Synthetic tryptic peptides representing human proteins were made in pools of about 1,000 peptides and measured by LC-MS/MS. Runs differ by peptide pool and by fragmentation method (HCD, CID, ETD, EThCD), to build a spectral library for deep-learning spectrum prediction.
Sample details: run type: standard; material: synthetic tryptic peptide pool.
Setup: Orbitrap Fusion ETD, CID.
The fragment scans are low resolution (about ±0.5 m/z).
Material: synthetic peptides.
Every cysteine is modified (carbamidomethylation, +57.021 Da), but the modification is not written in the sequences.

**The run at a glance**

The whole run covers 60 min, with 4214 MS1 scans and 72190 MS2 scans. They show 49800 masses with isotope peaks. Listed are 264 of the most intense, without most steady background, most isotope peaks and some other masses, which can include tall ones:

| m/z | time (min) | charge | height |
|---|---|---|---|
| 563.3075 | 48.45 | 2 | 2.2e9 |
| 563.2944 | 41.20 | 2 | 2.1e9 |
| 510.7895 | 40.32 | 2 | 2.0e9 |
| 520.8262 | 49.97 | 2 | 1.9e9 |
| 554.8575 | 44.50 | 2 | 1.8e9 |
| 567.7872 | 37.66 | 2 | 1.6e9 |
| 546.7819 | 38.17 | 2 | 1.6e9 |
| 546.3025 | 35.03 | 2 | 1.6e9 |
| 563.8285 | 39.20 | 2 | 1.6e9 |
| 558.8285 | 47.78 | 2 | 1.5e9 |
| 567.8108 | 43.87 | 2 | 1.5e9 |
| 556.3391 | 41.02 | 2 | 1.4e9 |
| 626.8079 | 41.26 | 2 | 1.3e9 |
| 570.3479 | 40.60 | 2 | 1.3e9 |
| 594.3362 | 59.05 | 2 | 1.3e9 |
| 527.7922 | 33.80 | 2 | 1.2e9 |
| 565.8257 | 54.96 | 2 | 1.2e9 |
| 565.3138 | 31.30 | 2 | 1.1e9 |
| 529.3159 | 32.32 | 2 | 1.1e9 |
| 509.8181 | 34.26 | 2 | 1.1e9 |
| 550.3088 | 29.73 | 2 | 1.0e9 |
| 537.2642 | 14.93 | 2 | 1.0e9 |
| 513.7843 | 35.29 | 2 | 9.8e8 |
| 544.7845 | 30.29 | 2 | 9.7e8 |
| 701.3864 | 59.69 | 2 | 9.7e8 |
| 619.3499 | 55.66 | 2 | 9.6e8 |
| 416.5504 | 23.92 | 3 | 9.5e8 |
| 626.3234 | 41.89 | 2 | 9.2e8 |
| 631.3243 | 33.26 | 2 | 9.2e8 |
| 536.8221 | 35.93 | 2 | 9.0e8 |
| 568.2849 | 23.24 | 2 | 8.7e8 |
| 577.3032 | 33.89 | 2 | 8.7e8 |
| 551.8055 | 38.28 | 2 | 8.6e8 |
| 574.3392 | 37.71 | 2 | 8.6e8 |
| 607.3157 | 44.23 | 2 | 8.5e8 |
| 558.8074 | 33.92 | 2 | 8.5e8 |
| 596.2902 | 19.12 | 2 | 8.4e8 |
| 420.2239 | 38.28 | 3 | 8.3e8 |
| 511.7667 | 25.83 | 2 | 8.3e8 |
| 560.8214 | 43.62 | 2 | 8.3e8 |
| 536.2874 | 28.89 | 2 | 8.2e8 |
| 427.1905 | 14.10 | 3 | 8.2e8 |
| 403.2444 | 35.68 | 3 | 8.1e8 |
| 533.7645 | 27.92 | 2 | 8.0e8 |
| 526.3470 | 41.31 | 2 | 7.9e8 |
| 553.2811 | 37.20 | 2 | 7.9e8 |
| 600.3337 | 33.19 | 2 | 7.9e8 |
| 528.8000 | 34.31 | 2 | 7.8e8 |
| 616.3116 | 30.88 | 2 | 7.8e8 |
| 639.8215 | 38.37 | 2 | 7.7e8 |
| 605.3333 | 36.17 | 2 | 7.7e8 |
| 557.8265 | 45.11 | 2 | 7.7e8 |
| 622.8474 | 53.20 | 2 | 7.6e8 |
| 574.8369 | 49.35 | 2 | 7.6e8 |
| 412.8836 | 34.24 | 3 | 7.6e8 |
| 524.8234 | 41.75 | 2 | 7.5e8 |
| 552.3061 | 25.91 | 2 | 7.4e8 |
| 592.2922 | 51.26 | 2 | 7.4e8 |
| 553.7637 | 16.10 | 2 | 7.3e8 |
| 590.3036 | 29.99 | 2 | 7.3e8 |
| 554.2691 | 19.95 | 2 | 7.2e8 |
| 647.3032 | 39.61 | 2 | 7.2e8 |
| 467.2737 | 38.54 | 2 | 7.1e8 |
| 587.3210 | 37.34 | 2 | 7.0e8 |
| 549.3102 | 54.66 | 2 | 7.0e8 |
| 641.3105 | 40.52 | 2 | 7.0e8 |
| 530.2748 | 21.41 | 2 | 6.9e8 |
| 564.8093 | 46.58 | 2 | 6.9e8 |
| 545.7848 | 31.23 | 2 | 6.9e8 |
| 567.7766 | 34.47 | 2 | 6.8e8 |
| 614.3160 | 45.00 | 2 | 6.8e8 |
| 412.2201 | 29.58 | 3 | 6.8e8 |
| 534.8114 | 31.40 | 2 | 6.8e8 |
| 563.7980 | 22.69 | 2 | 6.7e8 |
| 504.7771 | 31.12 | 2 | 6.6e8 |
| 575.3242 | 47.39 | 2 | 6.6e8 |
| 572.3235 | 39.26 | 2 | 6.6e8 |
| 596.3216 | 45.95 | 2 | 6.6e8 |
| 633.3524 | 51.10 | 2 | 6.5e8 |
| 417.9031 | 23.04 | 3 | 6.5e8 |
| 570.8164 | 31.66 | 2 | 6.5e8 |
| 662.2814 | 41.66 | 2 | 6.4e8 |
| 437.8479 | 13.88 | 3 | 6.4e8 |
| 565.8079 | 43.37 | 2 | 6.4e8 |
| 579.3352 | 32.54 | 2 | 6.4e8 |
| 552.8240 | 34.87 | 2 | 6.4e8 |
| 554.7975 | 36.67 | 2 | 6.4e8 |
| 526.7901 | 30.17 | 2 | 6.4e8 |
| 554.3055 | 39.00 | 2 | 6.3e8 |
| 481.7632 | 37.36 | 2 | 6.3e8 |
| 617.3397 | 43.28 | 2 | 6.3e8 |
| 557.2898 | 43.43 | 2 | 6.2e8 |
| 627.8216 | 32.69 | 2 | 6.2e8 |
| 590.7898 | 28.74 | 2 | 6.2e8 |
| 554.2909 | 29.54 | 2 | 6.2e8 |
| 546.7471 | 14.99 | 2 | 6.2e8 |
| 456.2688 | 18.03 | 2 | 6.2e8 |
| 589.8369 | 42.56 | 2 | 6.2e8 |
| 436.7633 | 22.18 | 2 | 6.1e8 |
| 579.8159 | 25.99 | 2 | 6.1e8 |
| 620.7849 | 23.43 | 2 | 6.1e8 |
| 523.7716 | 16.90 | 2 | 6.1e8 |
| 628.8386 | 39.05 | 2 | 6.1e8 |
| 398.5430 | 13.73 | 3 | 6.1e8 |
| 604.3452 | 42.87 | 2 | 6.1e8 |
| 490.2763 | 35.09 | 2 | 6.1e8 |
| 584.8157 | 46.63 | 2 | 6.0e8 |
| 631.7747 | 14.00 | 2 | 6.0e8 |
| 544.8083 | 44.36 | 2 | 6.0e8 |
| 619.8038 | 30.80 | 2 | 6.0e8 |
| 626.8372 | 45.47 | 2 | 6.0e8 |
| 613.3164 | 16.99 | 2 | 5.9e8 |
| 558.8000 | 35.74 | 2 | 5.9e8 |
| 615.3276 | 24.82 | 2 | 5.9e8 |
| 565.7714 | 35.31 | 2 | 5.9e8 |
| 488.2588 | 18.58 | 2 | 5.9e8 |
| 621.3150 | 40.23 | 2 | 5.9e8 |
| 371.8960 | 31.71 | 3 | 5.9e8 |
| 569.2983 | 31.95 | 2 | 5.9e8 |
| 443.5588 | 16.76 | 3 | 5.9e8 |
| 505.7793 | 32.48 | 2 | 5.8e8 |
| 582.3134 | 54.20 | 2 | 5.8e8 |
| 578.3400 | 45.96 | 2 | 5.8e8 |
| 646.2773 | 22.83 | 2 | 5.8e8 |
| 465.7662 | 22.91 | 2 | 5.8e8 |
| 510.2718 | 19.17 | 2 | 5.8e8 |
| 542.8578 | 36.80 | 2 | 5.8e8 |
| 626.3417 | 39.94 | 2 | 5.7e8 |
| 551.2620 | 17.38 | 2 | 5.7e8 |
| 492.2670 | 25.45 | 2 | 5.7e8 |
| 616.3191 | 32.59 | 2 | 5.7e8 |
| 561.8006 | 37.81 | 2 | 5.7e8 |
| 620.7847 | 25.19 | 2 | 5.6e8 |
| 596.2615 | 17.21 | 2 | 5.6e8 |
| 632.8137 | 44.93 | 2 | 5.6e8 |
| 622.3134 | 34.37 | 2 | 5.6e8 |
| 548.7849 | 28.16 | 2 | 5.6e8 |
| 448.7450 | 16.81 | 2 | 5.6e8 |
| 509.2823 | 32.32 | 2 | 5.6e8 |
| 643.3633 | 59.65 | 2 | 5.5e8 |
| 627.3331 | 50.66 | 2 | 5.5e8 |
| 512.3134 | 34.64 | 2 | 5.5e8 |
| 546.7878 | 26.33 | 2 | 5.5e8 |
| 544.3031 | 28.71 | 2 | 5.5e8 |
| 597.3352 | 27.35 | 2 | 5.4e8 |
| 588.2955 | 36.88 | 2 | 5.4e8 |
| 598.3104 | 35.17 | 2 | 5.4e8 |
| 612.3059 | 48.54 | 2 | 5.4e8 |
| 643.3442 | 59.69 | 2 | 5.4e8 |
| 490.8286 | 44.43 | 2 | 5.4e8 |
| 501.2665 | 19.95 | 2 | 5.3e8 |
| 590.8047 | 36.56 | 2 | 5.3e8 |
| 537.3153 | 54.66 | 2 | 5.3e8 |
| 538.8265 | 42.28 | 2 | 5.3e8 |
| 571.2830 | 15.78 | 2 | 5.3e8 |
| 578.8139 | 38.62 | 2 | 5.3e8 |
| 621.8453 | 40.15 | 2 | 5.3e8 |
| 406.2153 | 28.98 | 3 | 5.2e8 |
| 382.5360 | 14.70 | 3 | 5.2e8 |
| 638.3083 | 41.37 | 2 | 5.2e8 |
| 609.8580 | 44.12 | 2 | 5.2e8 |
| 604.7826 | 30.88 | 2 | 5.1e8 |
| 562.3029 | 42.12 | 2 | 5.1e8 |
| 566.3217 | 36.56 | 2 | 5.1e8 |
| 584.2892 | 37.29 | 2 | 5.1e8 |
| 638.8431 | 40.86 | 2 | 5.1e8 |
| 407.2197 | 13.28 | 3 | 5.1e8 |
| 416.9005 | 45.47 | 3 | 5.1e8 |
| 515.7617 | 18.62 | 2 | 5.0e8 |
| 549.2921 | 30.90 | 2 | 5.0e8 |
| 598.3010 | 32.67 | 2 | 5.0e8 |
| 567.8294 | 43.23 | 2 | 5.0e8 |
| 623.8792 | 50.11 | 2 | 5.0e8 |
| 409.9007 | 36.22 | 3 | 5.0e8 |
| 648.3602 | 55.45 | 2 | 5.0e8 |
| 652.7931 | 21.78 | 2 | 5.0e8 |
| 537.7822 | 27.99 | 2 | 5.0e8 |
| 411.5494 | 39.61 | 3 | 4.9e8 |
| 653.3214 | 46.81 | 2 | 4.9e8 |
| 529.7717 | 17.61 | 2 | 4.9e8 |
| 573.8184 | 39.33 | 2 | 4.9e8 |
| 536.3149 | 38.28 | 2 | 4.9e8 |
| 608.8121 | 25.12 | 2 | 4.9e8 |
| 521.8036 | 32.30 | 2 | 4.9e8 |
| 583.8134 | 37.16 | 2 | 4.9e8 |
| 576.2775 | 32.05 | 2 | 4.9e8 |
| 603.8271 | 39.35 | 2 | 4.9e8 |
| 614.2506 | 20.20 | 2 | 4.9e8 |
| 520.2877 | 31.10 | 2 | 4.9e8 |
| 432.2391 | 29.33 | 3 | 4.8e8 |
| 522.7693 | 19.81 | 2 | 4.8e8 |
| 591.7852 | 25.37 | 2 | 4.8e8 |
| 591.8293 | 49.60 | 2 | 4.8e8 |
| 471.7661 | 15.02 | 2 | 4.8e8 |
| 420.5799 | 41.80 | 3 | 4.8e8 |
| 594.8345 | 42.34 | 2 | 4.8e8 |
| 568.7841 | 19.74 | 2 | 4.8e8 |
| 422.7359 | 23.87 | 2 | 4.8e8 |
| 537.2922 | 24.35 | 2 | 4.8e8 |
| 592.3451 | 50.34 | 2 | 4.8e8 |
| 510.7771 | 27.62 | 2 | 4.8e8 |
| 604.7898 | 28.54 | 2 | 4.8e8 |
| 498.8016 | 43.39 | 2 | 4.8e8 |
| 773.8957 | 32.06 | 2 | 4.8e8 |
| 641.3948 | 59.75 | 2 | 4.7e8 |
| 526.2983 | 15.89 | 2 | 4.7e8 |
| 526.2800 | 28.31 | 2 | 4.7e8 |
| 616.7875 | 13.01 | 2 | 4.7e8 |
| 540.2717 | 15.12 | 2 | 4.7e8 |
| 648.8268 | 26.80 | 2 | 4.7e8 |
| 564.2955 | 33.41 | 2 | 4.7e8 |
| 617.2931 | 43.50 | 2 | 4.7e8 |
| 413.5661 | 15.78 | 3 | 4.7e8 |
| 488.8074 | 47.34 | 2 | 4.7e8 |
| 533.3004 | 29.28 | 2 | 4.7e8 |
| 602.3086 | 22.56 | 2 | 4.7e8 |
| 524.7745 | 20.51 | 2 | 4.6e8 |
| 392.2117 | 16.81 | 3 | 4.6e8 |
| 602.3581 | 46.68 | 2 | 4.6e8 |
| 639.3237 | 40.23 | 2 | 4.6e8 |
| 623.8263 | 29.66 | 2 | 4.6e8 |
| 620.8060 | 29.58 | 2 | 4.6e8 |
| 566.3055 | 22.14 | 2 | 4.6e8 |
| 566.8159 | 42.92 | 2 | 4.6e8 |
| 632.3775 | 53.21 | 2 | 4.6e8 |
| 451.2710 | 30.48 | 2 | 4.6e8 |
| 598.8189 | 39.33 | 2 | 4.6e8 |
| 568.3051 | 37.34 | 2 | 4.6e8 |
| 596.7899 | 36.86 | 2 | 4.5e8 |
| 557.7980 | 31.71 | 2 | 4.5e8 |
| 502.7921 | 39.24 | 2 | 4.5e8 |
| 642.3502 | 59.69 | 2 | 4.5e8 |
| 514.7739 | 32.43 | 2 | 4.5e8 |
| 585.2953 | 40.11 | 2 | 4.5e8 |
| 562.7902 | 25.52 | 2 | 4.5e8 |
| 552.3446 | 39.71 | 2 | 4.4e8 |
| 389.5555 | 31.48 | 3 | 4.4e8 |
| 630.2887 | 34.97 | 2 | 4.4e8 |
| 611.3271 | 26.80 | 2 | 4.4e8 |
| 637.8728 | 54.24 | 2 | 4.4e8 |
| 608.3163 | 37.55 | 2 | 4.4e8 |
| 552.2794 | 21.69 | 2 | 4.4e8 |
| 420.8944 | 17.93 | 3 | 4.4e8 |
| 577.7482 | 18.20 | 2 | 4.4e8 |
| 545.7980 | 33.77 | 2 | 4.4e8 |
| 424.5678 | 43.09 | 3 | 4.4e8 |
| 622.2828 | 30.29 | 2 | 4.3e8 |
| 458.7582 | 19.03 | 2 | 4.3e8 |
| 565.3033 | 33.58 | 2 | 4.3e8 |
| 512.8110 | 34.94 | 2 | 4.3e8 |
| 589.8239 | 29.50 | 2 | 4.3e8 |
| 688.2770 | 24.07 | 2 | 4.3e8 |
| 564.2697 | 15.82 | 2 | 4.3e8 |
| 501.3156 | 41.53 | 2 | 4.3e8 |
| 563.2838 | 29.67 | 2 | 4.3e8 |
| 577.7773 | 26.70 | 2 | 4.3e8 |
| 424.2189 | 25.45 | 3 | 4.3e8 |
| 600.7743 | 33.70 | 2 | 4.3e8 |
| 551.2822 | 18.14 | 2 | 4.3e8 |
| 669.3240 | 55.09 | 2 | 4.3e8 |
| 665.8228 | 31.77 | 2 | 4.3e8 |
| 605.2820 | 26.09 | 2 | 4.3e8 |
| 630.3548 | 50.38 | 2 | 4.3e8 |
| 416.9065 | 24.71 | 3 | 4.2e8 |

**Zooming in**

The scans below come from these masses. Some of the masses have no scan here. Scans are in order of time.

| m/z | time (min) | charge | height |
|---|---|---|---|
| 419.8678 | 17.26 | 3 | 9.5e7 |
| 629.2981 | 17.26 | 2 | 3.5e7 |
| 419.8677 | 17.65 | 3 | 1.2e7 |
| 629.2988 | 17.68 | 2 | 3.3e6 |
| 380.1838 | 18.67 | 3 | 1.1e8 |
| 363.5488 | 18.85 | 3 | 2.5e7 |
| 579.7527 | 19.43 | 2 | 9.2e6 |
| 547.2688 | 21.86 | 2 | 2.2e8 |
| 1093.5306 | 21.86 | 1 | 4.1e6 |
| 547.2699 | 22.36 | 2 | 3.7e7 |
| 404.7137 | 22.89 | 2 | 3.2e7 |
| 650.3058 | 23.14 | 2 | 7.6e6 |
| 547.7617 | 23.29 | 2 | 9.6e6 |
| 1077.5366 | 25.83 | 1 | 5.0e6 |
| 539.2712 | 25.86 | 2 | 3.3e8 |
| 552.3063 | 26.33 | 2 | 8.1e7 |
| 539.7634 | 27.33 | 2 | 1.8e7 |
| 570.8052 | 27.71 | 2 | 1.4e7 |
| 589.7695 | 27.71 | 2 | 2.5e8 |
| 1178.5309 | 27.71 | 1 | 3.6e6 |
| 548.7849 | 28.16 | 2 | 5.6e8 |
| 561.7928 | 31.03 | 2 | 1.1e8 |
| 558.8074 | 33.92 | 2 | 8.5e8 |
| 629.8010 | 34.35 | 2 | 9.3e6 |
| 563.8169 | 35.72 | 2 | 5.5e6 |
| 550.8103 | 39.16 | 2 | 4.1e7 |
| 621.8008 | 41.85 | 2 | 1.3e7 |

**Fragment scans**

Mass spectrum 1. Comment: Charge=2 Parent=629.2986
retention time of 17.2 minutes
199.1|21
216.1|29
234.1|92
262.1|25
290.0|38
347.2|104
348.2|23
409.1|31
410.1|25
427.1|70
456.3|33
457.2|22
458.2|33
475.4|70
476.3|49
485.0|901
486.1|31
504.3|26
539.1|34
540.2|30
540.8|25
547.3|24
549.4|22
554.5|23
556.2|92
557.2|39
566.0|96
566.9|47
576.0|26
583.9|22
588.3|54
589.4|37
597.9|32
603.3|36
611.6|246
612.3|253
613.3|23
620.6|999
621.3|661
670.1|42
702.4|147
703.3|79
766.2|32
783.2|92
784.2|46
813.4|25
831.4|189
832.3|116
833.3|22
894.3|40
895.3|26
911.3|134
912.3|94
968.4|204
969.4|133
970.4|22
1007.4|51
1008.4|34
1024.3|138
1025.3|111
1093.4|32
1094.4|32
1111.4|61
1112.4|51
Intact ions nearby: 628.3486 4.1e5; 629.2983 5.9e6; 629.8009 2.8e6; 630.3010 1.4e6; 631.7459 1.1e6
Proposed peptides:
#1 CEHENLQLSK, 0.99
Labelled peaks: y2-H2O+ 216.1; y2+ 234.1; a2+ 262.1; b2+ 290.0; y3+ 347.2; b3-H2O+ 409.1; b3+ 427.1; y4-NH3+ 458.2; y4+ 475.4; y8++ 485.0; y9++ 549.4; b4+ 556.2; b4+ isotope 557.2; y5+ 588.3; precursor-H2O++ 620.6; b5+ 670.1; y6+ 702.4; y6+ isotope 703.3; b6-NH3+ 766.2; b6+ 783.2; b6+ isotope 784.2; y7-H2O+ 813.4; y7+ 831.4; y7+ isotope 832.3; b7-NH3+ 894.3; b7-NH3+ isotope 895.3; b7+ 911.3; b7+ isotope 912.3; y8+ 968.4; y8+ isotope 969.4; b8-NH3+ 1007.4; b8-NH3+ isotope 1008.4; b8+ 1024.3; b8+ isotope 1025.3; b9-H2O+ 1093.4; b9-NH3+ 1094.4; b9+ 1111.4; b9+ isotope 1112.4

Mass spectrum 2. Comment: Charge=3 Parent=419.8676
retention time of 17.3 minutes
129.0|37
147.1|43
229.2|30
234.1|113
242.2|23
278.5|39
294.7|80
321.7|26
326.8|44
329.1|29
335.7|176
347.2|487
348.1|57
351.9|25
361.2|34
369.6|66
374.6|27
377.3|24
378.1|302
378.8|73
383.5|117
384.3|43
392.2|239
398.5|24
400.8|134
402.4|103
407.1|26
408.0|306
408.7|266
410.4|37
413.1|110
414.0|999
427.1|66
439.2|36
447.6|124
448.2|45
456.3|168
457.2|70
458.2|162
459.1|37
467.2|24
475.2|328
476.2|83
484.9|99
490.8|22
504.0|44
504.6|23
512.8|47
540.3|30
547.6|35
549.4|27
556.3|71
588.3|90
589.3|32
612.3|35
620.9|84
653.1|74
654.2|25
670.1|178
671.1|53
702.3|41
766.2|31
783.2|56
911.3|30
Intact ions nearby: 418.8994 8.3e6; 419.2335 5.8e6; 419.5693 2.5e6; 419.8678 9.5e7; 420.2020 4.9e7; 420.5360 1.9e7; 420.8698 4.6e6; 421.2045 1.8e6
The same neutral mass as scan 1, in a different charge state and at about the same time. Recurring here: scan 1's b7+, y2+, y3+, y4+, y5+, y6+, y8++ and y9++.
Proposed peptides:
#1 CEHENLQLSK, 0.99
Labelled peaks: y1-H2O+ 129.0; y1+ 147.1; y2+ 234.1; b4++ 278.5; y5++ 294.7; y3-H2O+ 329.1; b5++ 335.7; y3+ 347.2; b6-H2O++ or b6-NH3++ 383.5; b6++ 392.2; precursor-H2O+++ 414.0; b3+ 427.1; b7-NH3++ or b7-H2O++ 447.6; b7++ 456.3; y4-NH3+ 458.2; y4-NH3+ isotope 459.1; y4+ 475.2; y4+ isotope 476.2; y8++ 484.9; b8++ 512.8; y9++ 549.4; y5+ 588.3; y5+ isotope 589.3; b5+ 670.1; b5+ isotope 671.1; y6+ 702.3; b6-NH3+ 766.2; b6+ 783.2; b7+ 911.3

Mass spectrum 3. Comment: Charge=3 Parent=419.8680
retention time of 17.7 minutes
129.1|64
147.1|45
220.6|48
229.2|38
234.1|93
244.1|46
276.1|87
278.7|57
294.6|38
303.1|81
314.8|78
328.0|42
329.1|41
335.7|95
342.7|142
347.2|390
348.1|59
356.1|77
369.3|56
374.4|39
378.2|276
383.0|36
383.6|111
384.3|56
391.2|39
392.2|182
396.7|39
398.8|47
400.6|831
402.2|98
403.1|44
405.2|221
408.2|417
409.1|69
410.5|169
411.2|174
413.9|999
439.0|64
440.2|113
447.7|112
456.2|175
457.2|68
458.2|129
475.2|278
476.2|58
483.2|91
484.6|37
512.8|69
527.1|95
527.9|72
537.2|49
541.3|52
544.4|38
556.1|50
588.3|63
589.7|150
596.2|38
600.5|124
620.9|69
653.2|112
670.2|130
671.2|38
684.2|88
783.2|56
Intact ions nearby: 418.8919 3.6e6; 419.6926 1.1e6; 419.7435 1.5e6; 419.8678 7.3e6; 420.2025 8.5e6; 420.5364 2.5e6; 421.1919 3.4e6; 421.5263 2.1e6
Same neutral mass as scan 1, in a different charge state and at about the same time. The peaks in common include that scan's b5+, b6+, y2+, y3+, y4+ and y5+.
Proposed peptides:
#1 CEHENLQLSK, 0.99
Labelled peaks: y1-H2O+ 129.1; y1+ 147.1; y2+ 234.1; y5++ 294.6; b5++ 335.7; y6-H2O++ 342.7; y3+ 347.2; b6++ 392.2; precursor-H2O+++ 413.9; b7++ 456.2; y4-NH3+ 458.2; y4+ 475.2; y4+ isotope 476.2; b8++ 512.8; y5+ 588.3; b5+ 670.2; b5+ isotope 671.2; b6+ 783.2

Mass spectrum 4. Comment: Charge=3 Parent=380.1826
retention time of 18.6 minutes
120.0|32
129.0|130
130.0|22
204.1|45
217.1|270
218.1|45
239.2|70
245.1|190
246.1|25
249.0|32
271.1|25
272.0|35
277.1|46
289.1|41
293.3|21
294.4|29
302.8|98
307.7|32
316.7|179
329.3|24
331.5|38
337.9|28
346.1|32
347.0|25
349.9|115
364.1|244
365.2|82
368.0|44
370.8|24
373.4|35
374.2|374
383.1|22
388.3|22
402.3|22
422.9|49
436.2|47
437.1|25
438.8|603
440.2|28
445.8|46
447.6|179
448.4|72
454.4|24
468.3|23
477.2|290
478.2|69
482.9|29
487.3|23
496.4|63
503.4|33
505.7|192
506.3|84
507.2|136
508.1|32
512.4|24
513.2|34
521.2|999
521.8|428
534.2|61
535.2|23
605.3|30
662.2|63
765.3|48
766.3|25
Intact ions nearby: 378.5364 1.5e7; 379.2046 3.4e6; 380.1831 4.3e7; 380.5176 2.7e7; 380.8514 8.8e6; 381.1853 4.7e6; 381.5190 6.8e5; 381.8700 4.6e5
Proposed peptides:
#1 PFECKICGK, 0.70
#2 PFKCEICGK, 0.25
Labelled peaks for the leading candidate: immonium F 120.0; y1-H2O+ 129.0; y2+ 204.1; a2+ 217.1; y4++ 239.2; b2+ 245.1; y3+ 364.1; y3+ isotope 365.2; y6++ 383.1; y7-H2O++ 438.8; y7++ 447.6; y4+ 477.2; y4+ isotope 478.2; y8++ 521.2; b4+ 534.2; b4+ isotope 535.2; y5+ 605.3; b5+ 662.2; y6+ 765.3; y6+ isotope 766.3

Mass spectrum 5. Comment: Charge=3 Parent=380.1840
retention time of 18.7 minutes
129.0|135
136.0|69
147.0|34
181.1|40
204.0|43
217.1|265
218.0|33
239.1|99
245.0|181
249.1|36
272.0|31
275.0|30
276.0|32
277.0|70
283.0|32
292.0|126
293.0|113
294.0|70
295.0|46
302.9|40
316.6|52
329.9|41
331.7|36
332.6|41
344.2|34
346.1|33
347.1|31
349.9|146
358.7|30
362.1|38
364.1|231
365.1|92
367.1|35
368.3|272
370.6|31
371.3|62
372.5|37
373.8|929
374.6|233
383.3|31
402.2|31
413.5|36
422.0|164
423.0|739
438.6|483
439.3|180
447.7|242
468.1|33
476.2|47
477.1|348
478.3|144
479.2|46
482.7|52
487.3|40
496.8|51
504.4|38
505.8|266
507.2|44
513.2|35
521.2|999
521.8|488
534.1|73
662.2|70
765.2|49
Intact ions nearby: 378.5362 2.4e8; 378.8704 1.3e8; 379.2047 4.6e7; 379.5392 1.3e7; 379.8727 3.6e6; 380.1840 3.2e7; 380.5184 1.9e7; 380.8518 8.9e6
Proposed peptides:
#1 PFECKICGK, 0.70
#2 PFKCEICGK, 0.30
Labelled peaks for the leading candidate: y1-H2O+ 129.0; y1+ 147.0; y2+ 204.0; a2+ 217.1; y4++ 239.1; b2+ 245.0; b5++ 331.7; y3+ 364.1; y7-H2O++ 438.6; y7++ 447.7; b7++ 468.1; y4+ 477.1; y4+ isotope 478.3; y8++ 521.2; b4+ 534.1; b5+ 662.2; y6+ 765.2

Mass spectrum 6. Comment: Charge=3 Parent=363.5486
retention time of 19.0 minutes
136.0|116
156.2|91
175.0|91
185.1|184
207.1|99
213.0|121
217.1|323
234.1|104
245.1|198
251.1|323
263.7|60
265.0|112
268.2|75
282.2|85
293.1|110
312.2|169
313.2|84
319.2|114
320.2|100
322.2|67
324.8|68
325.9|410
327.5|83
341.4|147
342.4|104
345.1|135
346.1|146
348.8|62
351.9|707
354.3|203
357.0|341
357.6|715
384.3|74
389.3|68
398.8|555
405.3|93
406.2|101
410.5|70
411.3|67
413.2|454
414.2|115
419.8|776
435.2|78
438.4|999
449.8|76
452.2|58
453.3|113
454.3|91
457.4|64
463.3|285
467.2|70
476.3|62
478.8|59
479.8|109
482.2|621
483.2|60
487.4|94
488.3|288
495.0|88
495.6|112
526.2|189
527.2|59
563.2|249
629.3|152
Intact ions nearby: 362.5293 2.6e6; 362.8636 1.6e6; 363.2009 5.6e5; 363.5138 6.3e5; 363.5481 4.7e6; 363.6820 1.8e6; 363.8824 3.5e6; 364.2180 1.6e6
Proposed peptides:
#1 LHALQITHR, 0.99
Labelled peaks: y1+ 175.0; b2+ 251.1; y4++ 263.7; b5++ 282.2; y2+ 312.2; b3+ 322.2; y8+++ 325.9; precursor-H2O+++ 357.6; y6++ 384.3; b7++ 389.3; y3+ 413.2; y3+ isotope 414.2; y7++ 419.8; b4+ 435.2; y8++ 488.3; y4+ 526.2; y4+ isotope 527.2; b5+ 563.2

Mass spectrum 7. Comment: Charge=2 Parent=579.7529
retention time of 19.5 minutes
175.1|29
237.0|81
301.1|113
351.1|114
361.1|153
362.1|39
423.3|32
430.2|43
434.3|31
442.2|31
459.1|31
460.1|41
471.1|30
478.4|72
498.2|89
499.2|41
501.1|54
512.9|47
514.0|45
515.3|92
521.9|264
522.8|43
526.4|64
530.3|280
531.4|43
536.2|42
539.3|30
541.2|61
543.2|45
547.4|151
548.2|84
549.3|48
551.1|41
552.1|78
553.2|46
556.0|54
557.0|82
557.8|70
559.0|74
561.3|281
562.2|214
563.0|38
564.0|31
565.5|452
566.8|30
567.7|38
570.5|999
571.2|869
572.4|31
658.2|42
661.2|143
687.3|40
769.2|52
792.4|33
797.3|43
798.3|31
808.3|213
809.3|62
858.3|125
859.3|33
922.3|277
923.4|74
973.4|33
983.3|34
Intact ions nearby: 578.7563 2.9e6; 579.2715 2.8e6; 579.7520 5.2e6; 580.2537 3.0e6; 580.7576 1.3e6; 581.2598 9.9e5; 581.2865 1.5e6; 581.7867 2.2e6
Proposed peptides:
#1 (ac)-GHNFCAEGPK, 0.80
#2 anything else, 0.20
Labelled peaks: b2+ 237.0; y3+ 301.1; b3+ 351.1; y4+ 430.2; b4+ 498.2; y5+ 501.1; y9++ 530.3; precursor-H2O++ 570.5; b5+ 658.2; y6+ 661.2; y7+ 808.3; y7+ isotope 809.3; b7+ 858.3; b7+ isotope 859.3; y8+ 922.3; y8+ isotope 923.4

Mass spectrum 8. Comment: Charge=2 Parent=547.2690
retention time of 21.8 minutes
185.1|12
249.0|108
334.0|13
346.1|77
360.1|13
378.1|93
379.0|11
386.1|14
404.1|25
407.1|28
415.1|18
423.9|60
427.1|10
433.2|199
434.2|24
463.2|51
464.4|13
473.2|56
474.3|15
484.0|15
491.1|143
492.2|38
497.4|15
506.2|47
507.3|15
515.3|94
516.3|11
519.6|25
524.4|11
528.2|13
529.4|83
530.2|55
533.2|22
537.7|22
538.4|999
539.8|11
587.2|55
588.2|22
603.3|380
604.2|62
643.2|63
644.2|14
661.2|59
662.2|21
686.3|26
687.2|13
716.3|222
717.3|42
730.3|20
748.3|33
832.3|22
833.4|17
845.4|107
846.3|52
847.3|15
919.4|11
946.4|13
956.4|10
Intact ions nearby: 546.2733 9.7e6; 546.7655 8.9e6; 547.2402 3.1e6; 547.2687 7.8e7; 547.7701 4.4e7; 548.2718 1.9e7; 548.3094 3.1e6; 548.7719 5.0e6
Proposed peptides:
#1 M(ox)TEIGLSGNR, 0.99
Labelled peaks: b2+ 249.0; y3+ 346.1; b3+ 378.1; b3+ isotope 379.0; y4+ 433.2; y4+ isotope 434.2; a4+ 463.2; b4-H2O+ 473.2; b4-H2O+ isotope 474.3; b4+ 491.1; b4+ isotope 492.2; precursor-H2O++ 538.4; y6+ 603.3; y6+ isotope 604.2; b6-H2O+ 643.2; b6-H2O+ isotope 644.2; b6+ 661.2; b6+ isotope 662.2; y7+ 716.3; y7+ isotope 717.3; b7+ 748.3; y8+ 845.4; y8+ isotope 846.3; b9+ 919.4

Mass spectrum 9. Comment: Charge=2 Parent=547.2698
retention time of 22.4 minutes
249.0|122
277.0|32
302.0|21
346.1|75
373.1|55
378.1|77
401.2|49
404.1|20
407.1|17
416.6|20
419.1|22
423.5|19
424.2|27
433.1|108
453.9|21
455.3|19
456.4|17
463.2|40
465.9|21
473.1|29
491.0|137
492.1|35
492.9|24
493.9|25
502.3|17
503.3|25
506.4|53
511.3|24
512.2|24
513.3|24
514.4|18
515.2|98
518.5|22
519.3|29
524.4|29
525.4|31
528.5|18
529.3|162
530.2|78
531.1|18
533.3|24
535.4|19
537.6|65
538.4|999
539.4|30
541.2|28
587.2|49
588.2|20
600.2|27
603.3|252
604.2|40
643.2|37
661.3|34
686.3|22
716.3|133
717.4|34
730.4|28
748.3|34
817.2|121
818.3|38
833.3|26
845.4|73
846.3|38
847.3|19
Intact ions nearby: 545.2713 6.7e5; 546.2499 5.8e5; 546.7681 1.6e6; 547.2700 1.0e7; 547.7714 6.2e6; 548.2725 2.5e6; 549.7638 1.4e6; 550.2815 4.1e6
Same precursor as scan 8. Recurring here: scan 8's b4+, b6+, b7+, y3+, y4+, y6+, y7+ and y8+.
Proposed peptides:
#1 M(ox)TEIGLSGNR, 0.98
Labelled peaks: b2+ 249.0; y3+ 346.1; b3+ 378.1; y4+ 433.1; a4+ 463.2; b4-H2O+ 473.1; b4+ 491.0; b4+ isotope 492.1; precursor-H2O++ 538.4; y6+ 603.3; y6+ isotope 604.2; b6-H2O+ 643.2; b6+ 661.3; y7+ 716.3; y7+ isotope 717.4; b7+ 748.3; y8+ 845.4; y8+ isotope 846.3

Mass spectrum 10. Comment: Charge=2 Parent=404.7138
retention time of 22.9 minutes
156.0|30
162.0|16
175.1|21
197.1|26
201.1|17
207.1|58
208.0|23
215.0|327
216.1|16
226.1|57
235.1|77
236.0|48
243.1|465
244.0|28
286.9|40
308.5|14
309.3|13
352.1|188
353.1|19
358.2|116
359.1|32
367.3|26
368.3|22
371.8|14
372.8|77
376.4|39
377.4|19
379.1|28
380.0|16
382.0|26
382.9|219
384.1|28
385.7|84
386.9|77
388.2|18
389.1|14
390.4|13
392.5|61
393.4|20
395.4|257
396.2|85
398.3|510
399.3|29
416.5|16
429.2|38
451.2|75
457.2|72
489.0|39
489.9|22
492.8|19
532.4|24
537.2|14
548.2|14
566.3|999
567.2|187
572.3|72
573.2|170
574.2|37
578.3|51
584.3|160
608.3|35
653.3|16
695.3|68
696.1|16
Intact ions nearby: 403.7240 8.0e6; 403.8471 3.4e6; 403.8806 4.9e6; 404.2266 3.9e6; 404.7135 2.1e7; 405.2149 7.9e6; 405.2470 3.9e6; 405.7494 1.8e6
Proposed peptides:
#1 LEDVPVH, 0.95
Labelled peaks: y1+ 156.0; a2+ 215.0; b2+ 243.1; y3+ 352.1; y3+ isotope 353.1; b3+ 358.2; b3+ isotope 359.1; a4+ 429.2; y4+ 451.2; b4+ 457.2; y5+ 566.3; y5+ isotope 567.2; y6+ 695.3; y6+ isotope 696.1

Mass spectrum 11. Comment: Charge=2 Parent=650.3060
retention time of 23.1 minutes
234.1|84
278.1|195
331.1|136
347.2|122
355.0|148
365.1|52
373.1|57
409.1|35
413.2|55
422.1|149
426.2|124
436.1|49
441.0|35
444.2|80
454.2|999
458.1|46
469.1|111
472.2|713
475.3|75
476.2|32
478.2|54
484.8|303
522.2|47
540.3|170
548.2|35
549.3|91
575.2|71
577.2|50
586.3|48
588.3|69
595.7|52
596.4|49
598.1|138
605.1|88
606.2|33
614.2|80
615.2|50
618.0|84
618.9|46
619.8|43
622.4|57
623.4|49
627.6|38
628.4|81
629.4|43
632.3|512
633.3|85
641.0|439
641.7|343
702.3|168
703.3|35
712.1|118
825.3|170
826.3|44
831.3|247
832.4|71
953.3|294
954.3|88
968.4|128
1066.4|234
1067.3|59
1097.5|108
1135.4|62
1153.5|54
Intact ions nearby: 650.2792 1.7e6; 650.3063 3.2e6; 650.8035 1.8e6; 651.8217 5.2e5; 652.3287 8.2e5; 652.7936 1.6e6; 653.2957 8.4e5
Compared with scan 1, the neutral mass is about 42.01 Da heavier. Recurring here: scan 1's y3+, y4+, y5+, y6+, y7+, y8+, y8++ and y9++. Moved by the same mass: scan 1's b3+ to 469.1, b4+ to 598.1, b5+ to 712.1, b6+ to 825.3, b7+ to 953.3.
Proposed peptides:
#1 (ac)-CEHENLQLSK, 0.90
Labelled peaks: y2+ 234.1; y3+ 347.2; a3+ 441.0; y4-NH3+ 458.1; b3+ 469.1; y4+ 475.3; y4+ isotope 476.2; y8++ 484.8; y9-H2O++ 540.3; y9++ 549.3; y5+ 588.3; b4+ 598.1; precursor-H2O++ 641.0; y6+ 702.3; y6+ isotope 703.3; b5+ 712.1; b6+ 825.3; b6+ isotope 826.3; y7+ 831.3; y7+ isotope 832.4; b7+ 953.3; b7+ isotope 954.3; y8+ 968.4; b8+ 1066.4; b8+ isotope 1067.3; y9+ 1097.5; b9-H2O+ 1135.4; b9+ 1153.5

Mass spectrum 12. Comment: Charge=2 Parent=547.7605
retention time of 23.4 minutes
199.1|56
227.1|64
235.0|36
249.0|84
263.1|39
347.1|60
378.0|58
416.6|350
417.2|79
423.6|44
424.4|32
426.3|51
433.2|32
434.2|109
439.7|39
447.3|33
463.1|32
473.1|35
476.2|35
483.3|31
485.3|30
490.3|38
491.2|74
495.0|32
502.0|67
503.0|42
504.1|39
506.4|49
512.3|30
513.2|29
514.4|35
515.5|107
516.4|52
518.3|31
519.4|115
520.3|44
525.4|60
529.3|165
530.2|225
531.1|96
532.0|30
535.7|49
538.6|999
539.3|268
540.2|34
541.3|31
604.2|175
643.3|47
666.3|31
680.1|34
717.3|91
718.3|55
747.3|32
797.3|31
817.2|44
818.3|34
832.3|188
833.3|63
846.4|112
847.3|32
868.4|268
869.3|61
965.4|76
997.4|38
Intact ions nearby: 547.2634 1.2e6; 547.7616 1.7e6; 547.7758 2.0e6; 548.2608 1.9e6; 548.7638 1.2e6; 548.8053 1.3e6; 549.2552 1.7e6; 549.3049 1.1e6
Against scan 9, the neutral mass is about 0.98 Da heavier. The peaks in common include that scan's b2+, b3+ and b4+.
Proposed peptides:
#1 M(ox)TEIGLSGN(deam)R, 0.95
Labelled peaks: b2+ 249.0; y3+ 347.1; b3+ 378.0; y4+ 434.2; a4+ 463.1; b4-H2O+ 473.1; b4+ 491.2; y5-H2O+ 529.3; b5-H2O+ or y5-NH3+ 530.2; precursor-H2O++ 538.6; y6+ 604.2; b6-H2O+ 643.3; y7+ 717.3; y7+ isotope 718.3; y8+ 846.4; y8+ isotope 847.3

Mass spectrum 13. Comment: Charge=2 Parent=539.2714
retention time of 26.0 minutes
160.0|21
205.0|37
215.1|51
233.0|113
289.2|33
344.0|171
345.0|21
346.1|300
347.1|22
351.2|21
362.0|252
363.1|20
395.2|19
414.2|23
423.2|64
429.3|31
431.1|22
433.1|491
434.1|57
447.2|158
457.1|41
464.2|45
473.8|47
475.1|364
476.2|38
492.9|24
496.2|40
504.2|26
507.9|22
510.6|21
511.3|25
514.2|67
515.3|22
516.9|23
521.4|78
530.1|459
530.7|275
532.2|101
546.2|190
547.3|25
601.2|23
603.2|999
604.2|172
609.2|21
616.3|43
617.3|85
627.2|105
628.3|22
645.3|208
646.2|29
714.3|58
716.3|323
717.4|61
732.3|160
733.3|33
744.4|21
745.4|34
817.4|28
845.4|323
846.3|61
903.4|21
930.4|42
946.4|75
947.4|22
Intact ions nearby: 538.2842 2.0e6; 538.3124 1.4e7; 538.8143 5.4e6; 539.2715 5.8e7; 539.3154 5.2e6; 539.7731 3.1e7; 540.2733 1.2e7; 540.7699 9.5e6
Relative to scan 8, the neutral mass is about 16.00 Da lighter. Recurring here: that scan's y3+, y4+, y6+, y7+ and y8+. Shifted by that mass: scan 8's b2+ to 233.0, b3+ to 362.0, b4+ to 475.1, b6+ to 645.3, b7+ to 732.3.
Proposed peptides:
#1 MTEIGLSGNR, 0.99
Labelled peaks: a2+ 205.0; b2-H2O+ 215.1; b2+ 233.0; y2+ 289.2; b3-H2O+ 344.0; y3+ 346.1; b3+ 362.0; b3+ isotope 363.1; y8++ 423.2; y4+ 433.1; y4+ isotope 434.1; a4+ 447.2; b4-H2O+ 457.1; b4+ 475.1; b4+ isotope 476.2; a5+ 504.2; b5-H2O+ 514.2; b5-H2O+ isotope 515.3; precursor-H2O++ 530.1; b5+ 532.2; y5+ 546.2; y5+ isotope 547.3; y6+ 603.2; y6+ isotope 604.2; a6+ 617.3; b6-H2O+ 627.2; b6-H2O+ isotope 628.3; b6+ 645.3; b6+ isotope 646.2; b7-H2O+ 714.3; y7+ 716.3; y7+ isotope 717.4; b7+ 732.3; b7+ isotope 733.3; y8+ 845.4; y8+ isotope 846.3; b9+ 903.4; y9+ 946.4; y9+ isotope 947.4

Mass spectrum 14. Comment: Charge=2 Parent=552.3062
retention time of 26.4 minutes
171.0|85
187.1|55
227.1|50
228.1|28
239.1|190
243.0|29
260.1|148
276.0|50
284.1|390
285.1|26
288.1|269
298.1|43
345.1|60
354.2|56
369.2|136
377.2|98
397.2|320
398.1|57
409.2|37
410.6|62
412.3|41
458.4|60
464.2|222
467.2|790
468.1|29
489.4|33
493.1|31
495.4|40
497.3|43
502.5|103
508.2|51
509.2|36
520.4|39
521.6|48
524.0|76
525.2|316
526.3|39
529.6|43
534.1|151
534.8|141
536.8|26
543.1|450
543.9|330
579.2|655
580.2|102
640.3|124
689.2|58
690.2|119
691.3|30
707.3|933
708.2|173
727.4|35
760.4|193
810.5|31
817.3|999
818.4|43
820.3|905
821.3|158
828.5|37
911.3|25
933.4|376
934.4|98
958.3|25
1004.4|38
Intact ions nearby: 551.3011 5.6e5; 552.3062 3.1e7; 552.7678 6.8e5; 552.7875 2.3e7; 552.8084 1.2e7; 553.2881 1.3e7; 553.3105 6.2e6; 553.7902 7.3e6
Proposed peptides:
#1 VAILQDSTTR, 0.99
Labelled peaks: b2+ 171.0; y2+ 276.0; b3+ 284.1; y6++ 354.2; a4+ 369.2; y3+ 377.2; b4+ 397.2; b4+ isotope 398.1; y7++ 410.6; y4+ 464.2; y8++ 467.2; a5+ 497.3; b5-NH3+ 508.2; b5+ 525.2; b5+ isotope 526.3; precursor-H2O++ 543.1; y5+ 579.2; y5+ isotope 580.2; b6+ 640.3; y6-H2O+ 689.2; y6-NH3+ 690.2; y6-NH3+ isotope 691.3; y6+ 707.3; y6+ isotope 708.2; b7+ 727.4; b8-H2O+ 810.5; y7+ 820.3; y7+ isotope 821.3; b8+ 828.5; y8+ 933.4; y8+ isotope 934.4; y9+ 1004.4

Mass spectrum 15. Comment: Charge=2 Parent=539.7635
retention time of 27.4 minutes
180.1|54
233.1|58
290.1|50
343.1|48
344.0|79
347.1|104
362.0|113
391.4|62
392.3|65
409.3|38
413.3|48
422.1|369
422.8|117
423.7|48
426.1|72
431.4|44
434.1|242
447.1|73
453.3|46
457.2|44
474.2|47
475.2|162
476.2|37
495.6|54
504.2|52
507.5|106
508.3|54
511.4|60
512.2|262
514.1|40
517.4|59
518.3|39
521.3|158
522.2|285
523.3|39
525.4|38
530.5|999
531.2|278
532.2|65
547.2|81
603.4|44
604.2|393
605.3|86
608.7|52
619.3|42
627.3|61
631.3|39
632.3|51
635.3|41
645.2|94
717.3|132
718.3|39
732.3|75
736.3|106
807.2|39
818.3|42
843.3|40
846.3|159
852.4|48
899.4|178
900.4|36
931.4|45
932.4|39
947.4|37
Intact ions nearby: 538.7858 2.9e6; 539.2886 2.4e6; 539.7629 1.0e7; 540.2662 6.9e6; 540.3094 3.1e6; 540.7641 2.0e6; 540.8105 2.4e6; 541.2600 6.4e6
Compared with scan 13, this peptide measures about 0.98 Da heavier. The peaks in common include that scan's b2+, b3+, b4+, b5+, b6+ and b7+.
Proposed peptides:
#1 MTEIGLSGN(deam)R, 0.98
Labelled peaks: b2+ 233.1; y2+ 290.1; b3-H2O+ 344.0; y3+ 347.1; b3+ 362.0; y4+ 434.1; a4+ 447.1; b4-H2O+ 457.2; b4+ 475.2; b4+ isotope 476.2; precursor-H2O++ 530.5; b5+ 532.2; y5+ 547.2; y6+ 604.2; y6+ isotope 605.3; b6-H2O+ 627.3; b6+ 645.2; y7+ 717.3; y7+ isotope 718.3; b7+ 732.3; y8+ 846.3; y9+ 947.4

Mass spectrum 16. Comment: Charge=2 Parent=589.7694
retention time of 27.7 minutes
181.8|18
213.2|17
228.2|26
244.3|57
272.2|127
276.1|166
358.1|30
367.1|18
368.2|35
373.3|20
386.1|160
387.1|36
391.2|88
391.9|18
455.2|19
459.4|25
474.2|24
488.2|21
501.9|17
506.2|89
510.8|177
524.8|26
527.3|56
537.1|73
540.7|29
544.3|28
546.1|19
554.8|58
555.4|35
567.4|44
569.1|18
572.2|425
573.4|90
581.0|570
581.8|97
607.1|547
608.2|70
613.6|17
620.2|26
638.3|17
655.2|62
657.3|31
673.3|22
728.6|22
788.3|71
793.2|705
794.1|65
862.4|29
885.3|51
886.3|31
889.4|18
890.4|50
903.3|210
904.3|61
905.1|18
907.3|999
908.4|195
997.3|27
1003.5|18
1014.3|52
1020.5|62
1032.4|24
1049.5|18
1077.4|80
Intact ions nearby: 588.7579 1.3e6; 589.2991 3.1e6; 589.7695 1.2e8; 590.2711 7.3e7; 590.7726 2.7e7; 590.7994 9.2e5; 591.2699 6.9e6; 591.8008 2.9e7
Proposed peptides:
#1 TGINWTDDEK, 0.99
Labelled peaks: a3+ 244.3; b3+ 272.2; y2+ 276.1; a4+ 358.1; b4-H2O+ 368.2; b4+ 386.1; b4+ isotope 387.1; y3+ 391.2; y4-H2O+ 488.2; y4+ 506.2; y8++ 510.8; a5+ 544.3; b5+ 572.2; precursor-H2O++ 581.0; y5+ 607.1; y5+ isotope 608.2; b6-H2O+ 655.2; b6+ 673.3; b7+ 788.3; y6+ 793.2; y6+ isotope 794.1; b8-H2O+ 885.3; b8+ 903.3; b8+ isotope 904.3; y7+ 907.3; y7+ isotope 908.4; b9-H2O+ 1014.3; y8+ 1020.5; b9+ 1032.4; y9+ 1077.4

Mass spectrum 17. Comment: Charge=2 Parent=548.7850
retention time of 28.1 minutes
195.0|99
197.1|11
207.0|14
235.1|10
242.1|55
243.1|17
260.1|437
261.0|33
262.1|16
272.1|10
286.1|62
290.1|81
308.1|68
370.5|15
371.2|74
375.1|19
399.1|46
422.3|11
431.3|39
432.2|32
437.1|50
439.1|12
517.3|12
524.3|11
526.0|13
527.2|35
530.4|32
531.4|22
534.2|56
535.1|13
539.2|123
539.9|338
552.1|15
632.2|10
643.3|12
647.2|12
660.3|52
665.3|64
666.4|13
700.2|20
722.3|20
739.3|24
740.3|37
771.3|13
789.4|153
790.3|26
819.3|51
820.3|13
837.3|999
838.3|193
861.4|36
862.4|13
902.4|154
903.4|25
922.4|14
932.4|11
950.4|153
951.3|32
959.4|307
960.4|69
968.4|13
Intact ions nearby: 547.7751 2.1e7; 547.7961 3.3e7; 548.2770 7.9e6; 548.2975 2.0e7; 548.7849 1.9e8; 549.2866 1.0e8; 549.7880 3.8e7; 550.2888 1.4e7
Proposed peptides:
#1 HGIEDIGDIK, 0.99
Labelled peaks: b2+ 195.0; y2-H2O+ 242.1; y2+ 260.1; b3-H2O+ 290.1; b3+ 308.1; y4+ 432.2; b4+ 437.1; y5-H2O+ 527.2; b5-H2O+ 534.2; b5-H2O+ isotope 535.1; precursor-H2O++ 539.9; y6+ 660.3; b6+ 665.3; b6+ isotope 666.4; b7+ 722.3; y7+ 789.4; y7+ isotope 790.3; b8-H2O+ 819.3; b8-H2O+ isotope 820.3; b8+ 837.3; b8+ isotope 838.3; y8+ 902.4; y8+ isotope 903.4; b9+ 950.4; b9+ isotope 951.3; y9+ 959.4; y9+ isotope 960.4

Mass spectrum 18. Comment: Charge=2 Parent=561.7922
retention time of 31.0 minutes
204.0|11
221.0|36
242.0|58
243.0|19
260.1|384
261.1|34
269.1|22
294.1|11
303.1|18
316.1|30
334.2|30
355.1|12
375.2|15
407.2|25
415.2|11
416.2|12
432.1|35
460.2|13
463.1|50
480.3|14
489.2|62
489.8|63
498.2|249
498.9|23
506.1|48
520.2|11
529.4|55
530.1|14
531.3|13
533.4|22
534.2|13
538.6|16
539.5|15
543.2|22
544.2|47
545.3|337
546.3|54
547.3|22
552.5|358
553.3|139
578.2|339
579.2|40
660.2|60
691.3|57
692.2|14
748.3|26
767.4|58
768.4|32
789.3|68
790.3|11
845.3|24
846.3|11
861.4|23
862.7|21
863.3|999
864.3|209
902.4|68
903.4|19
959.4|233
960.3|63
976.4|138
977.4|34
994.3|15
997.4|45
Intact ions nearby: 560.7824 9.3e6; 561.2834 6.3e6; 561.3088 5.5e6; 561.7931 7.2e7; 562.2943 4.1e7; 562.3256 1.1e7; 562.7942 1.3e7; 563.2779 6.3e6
Relative to scan 17, this peptide measures about 26.01 Da heavier. Shared peaks include scan 17's y2+, y4+, y6+, y7+, y8+ and y9+. Shifted by that mass: that scan's b2+ to 221.0, b3+ to 334.2, b4+ to 463.1, b6+ to 691.3, b7+ to 748.3.
Proposed peptides:
#1 (+26)-HGIEDIGDIK, 0.85
#2 anything else, 0.15
Labelled peaks: b2+ 221.0; y2-H2O+ 242.0; y2+ 260.1; b3-H2O+ 316.1; b3+ 334.2; y3+ 375.2; y4+ 432.1; b4+ 463.1; y5+ 545.3; y5+ isotope 546.3; precursor-H2O++ 552.5; b5+ 578.2; b5+ isotope 579.2; y6+ 660.2; b6+ 691.3; b6+ isotope 692.2; b7+ 748.3; y7+ 789.3; y7+ isotope 790.3; b8-H2O+ 845.3; b8-H2O+ isotope 846.3; b8+ 863.3; b8+ isotope 864.3; y8+ 902.4; y8+ isotope 903.4; y9+ 959.4; y9+ isotope 960.3; b9+ 976.4; b9+ isotope 977.4

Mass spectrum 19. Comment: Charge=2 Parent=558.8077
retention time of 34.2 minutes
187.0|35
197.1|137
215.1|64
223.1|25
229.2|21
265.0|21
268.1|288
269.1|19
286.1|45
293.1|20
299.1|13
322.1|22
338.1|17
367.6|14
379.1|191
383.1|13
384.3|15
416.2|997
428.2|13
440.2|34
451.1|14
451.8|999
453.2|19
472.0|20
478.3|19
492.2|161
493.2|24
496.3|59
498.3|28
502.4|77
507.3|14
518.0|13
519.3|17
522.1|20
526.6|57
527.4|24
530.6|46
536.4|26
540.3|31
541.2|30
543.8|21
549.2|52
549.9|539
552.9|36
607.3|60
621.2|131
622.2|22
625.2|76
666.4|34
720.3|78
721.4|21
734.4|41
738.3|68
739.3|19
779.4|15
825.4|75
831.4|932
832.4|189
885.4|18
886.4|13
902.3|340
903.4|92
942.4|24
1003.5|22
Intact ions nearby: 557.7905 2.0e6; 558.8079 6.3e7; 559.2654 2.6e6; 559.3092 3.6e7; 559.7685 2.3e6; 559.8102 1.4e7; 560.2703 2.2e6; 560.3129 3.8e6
Proposed peptides:
#1 LTAPLEIGM(ox)R, 0.99
Labelled peaks: a2+ 187.0; b2-H2O+ 197.1; b2+ 215.1; b3-H2O+ 268.1; b3+ 286.1; y2+ 322.1; y3+ 379.1; y7++ 416.2; y8++ 451.8; b5-H2O+ 478.3; y4+ 492.2; y4+ isotope 493.2; b5+ 496.3; y9++ 502.4; precursor-H2O++ 549.9; b6-H2O+ 607.3; y5+ 621.2; y5+ isotope 622.2; b6+ 625.2; b7-H2O+ 720.3; b7-H2O+ isotope 721.4; y6+ 734.4; b7+ 738.3; b7+ isotope 739.3; y7+ 831.4; y7+ isotope 832.4; y8+ 902.3; y8+ isotope 903.4; b9+ 942.4; y9+ 1003.5

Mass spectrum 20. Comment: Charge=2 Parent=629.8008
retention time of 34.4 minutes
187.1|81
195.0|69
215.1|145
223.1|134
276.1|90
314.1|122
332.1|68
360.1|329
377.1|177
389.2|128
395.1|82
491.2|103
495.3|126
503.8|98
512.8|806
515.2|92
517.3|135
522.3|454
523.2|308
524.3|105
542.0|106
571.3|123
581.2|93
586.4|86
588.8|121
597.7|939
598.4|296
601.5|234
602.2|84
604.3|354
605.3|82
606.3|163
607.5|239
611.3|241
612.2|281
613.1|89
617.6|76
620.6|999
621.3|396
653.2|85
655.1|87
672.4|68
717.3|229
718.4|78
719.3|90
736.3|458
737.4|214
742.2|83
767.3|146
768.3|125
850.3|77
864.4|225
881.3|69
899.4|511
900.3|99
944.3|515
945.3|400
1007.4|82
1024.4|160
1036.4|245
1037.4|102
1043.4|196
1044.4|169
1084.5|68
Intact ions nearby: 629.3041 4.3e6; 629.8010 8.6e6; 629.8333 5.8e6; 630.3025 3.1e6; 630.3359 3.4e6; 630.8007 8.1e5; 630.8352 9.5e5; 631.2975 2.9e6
Proposed peptides:
#1 SFCM(ox)LSQLTR, 0.99
Labelled peaks: y2+ 276.1; b3-H2O+ 377.1; y3+ 389.2; b3+ 395.1; y8++ 512.8; y4+ 517.3; b4+ 542.0; y9++ or y5-H2O+ 586.4; y5+ 604.3; y5+ isotope 605.3; precursor-H2O++ 620.6; b5+ 655.1; y6+ 717.3; y6+ isotope 718.4; b6+ 742.2; y7+ 864.4; y8-NH3+ 1007.4; y8+ 1024.4; b9+ 1084.5

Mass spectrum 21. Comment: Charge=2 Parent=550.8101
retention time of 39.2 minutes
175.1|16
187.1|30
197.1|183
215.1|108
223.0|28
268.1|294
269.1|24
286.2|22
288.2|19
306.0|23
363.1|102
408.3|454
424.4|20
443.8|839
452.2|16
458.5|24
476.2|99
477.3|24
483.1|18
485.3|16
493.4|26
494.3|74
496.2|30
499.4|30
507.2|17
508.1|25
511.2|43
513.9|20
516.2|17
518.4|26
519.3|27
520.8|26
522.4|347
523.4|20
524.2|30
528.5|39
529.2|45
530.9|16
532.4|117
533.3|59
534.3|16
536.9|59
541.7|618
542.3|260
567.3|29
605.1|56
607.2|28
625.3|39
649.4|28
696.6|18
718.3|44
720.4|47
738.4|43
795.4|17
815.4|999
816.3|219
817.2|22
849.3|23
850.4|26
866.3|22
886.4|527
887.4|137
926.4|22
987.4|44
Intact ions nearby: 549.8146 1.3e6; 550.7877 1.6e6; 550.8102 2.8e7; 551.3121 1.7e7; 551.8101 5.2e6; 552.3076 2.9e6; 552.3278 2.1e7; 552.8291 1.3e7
Relative to scan 19, this peptide measures about 16.00 Da lighter. Shared peaks include that scan's b2+, b3+, b5+, b6+ and b7+. Moved by the same mass: scan 19's b9+ to 926.4, y2+ to 306.0, y3+ to 363.1, y4+ to 476.2, y5+ to 605.1.
Proposed peptides:
#1 LTAPLEIGMR, 0.99
Labelled peaks: y1+ 175.1; a2+ 187.1; b2-H2O+ 197.1; b2+ 215.1; b3-H2O+ 268.1; b3+ 286.2; y2+ 306.0; y3+ 363.1; y7++ 408.3; y8++ 443.8; y4+ 476.2; y4+ isotope 477.3; y9++ 494.3; b5+ 496.2; precursor-H2O++ 541.7; y5+ 605.1; b6-H2O+ 607.2; b6+ 625.3; y6+ 718.3; b7-H2O+ 720.4; b7+ 738.4; b8+ 795.4; y7+ 815.4; y7+ isotope 816.3; y8+ 886.4; y8+ isotope 887.4; b9+ 926.4; y9+ 987.4

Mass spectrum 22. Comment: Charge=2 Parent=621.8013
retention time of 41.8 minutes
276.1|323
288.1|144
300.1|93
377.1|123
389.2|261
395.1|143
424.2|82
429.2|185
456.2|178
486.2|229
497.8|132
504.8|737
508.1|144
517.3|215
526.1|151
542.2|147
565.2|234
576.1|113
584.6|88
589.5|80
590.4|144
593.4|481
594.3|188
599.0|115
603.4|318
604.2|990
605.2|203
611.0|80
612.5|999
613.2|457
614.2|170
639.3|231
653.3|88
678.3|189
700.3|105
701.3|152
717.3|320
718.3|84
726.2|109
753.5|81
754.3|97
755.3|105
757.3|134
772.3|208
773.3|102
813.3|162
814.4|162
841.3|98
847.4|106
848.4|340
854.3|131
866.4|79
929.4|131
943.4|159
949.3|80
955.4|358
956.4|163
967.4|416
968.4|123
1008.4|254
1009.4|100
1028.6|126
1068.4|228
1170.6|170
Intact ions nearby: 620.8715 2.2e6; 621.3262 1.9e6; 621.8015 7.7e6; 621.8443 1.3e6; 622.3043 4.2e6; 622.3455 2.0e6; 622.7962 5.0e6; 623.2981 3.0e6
Relative to scan 20, the neutral mass is about 16.00 Da lighter. Recurring here: that scan's b3+, y2+, y3+, y4+, y5+ and y6+. Shifted by that mass: that scan's b4+ to 526.1, b5+ to 639.3, b6+ to 726.2, b9+ to 1068.4, y7+ to 848.4.
Proposed peptides:
#1 SFCMLSQLTR, 0.99
Labelled peaks: y2+ 276.1; b3-H2O+ 377.1; y3+ 389.2; b3+ 395.1; y8++ 504.8; b4-H2O+ 508.1; y4+ 517.3; b4+ 526.1; y5+ 604.2; y5+ isotope 605.2; precursor-H2O++ 612.5; b5+ 639.3; y6-NH3+ 700.3; y6+ 717.3; y6+ isotope 718.3; b6+ 726.2; y7+ 848.4; b7+ 854.3; b8-H2O+ 949.3; b8+ 967.4; b8+ isotope 968.4; y8+ 1008.4; y8+ isotope 1009.4; b9+ 1068.4

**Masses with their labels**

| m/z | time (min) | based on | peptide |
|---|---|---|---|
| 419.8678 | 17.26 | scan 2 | CEHENLQLSK |
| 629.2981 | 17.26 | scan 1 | CEHENLQLSK |
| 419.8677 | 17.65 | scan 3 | CEHENLQLSK |
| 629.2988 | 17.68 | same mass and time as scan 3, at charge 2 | CEHENLQLSK |
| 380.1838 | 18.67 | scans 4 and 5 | PFECKICGK (uncertain) |
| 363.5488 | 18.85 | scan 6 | LHALQITHR |
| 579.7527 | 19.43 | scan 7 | (ac)-GHNFCAEGPK (uncertain) |
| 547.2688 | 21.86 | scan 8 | M(ox)TEIGLSGNR |
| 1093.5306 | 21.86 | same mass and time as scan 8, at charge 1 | M(ox)TEIGLSGNR |
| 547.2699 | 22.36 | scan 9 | M(ox)TEIGLSGNR |
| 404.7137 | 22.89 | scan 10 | LEDVPVH |
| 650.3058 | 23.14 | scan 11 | (ac)-CEHENLQLSK |
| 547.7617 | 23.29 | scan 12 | M(ox)TEIGLSGN(deam)R |
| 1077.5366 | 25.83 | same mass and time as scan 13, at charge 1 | MTEIGLSGNR |
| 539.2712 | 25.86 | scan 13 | MTEIGLSGNR |
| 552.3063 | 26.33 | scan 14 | VAILQDSTTR |
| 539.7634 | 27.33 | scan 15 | MTEIGLSGN(deam)R |
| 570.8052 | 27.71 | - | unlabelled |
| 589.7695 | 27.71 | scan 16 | TGINWTDDEK |
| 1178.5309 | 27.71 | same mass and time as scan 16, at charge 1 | TGINWTDDEK |
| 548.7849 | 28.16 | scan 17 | HGIEDIGDIK |
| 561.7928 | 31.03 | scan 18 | (+26)-HGIEDIGDIK |
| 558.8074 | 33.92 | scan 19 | LTAPLEIGM(ox)R |
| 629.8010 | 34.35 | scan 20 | SFCM(ox)LSQLTR |
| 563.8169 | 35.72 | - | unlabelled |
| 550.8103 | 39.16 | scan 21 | LTAPLEIGMR |
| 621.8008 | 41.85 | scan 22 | SFCMLSQLTR |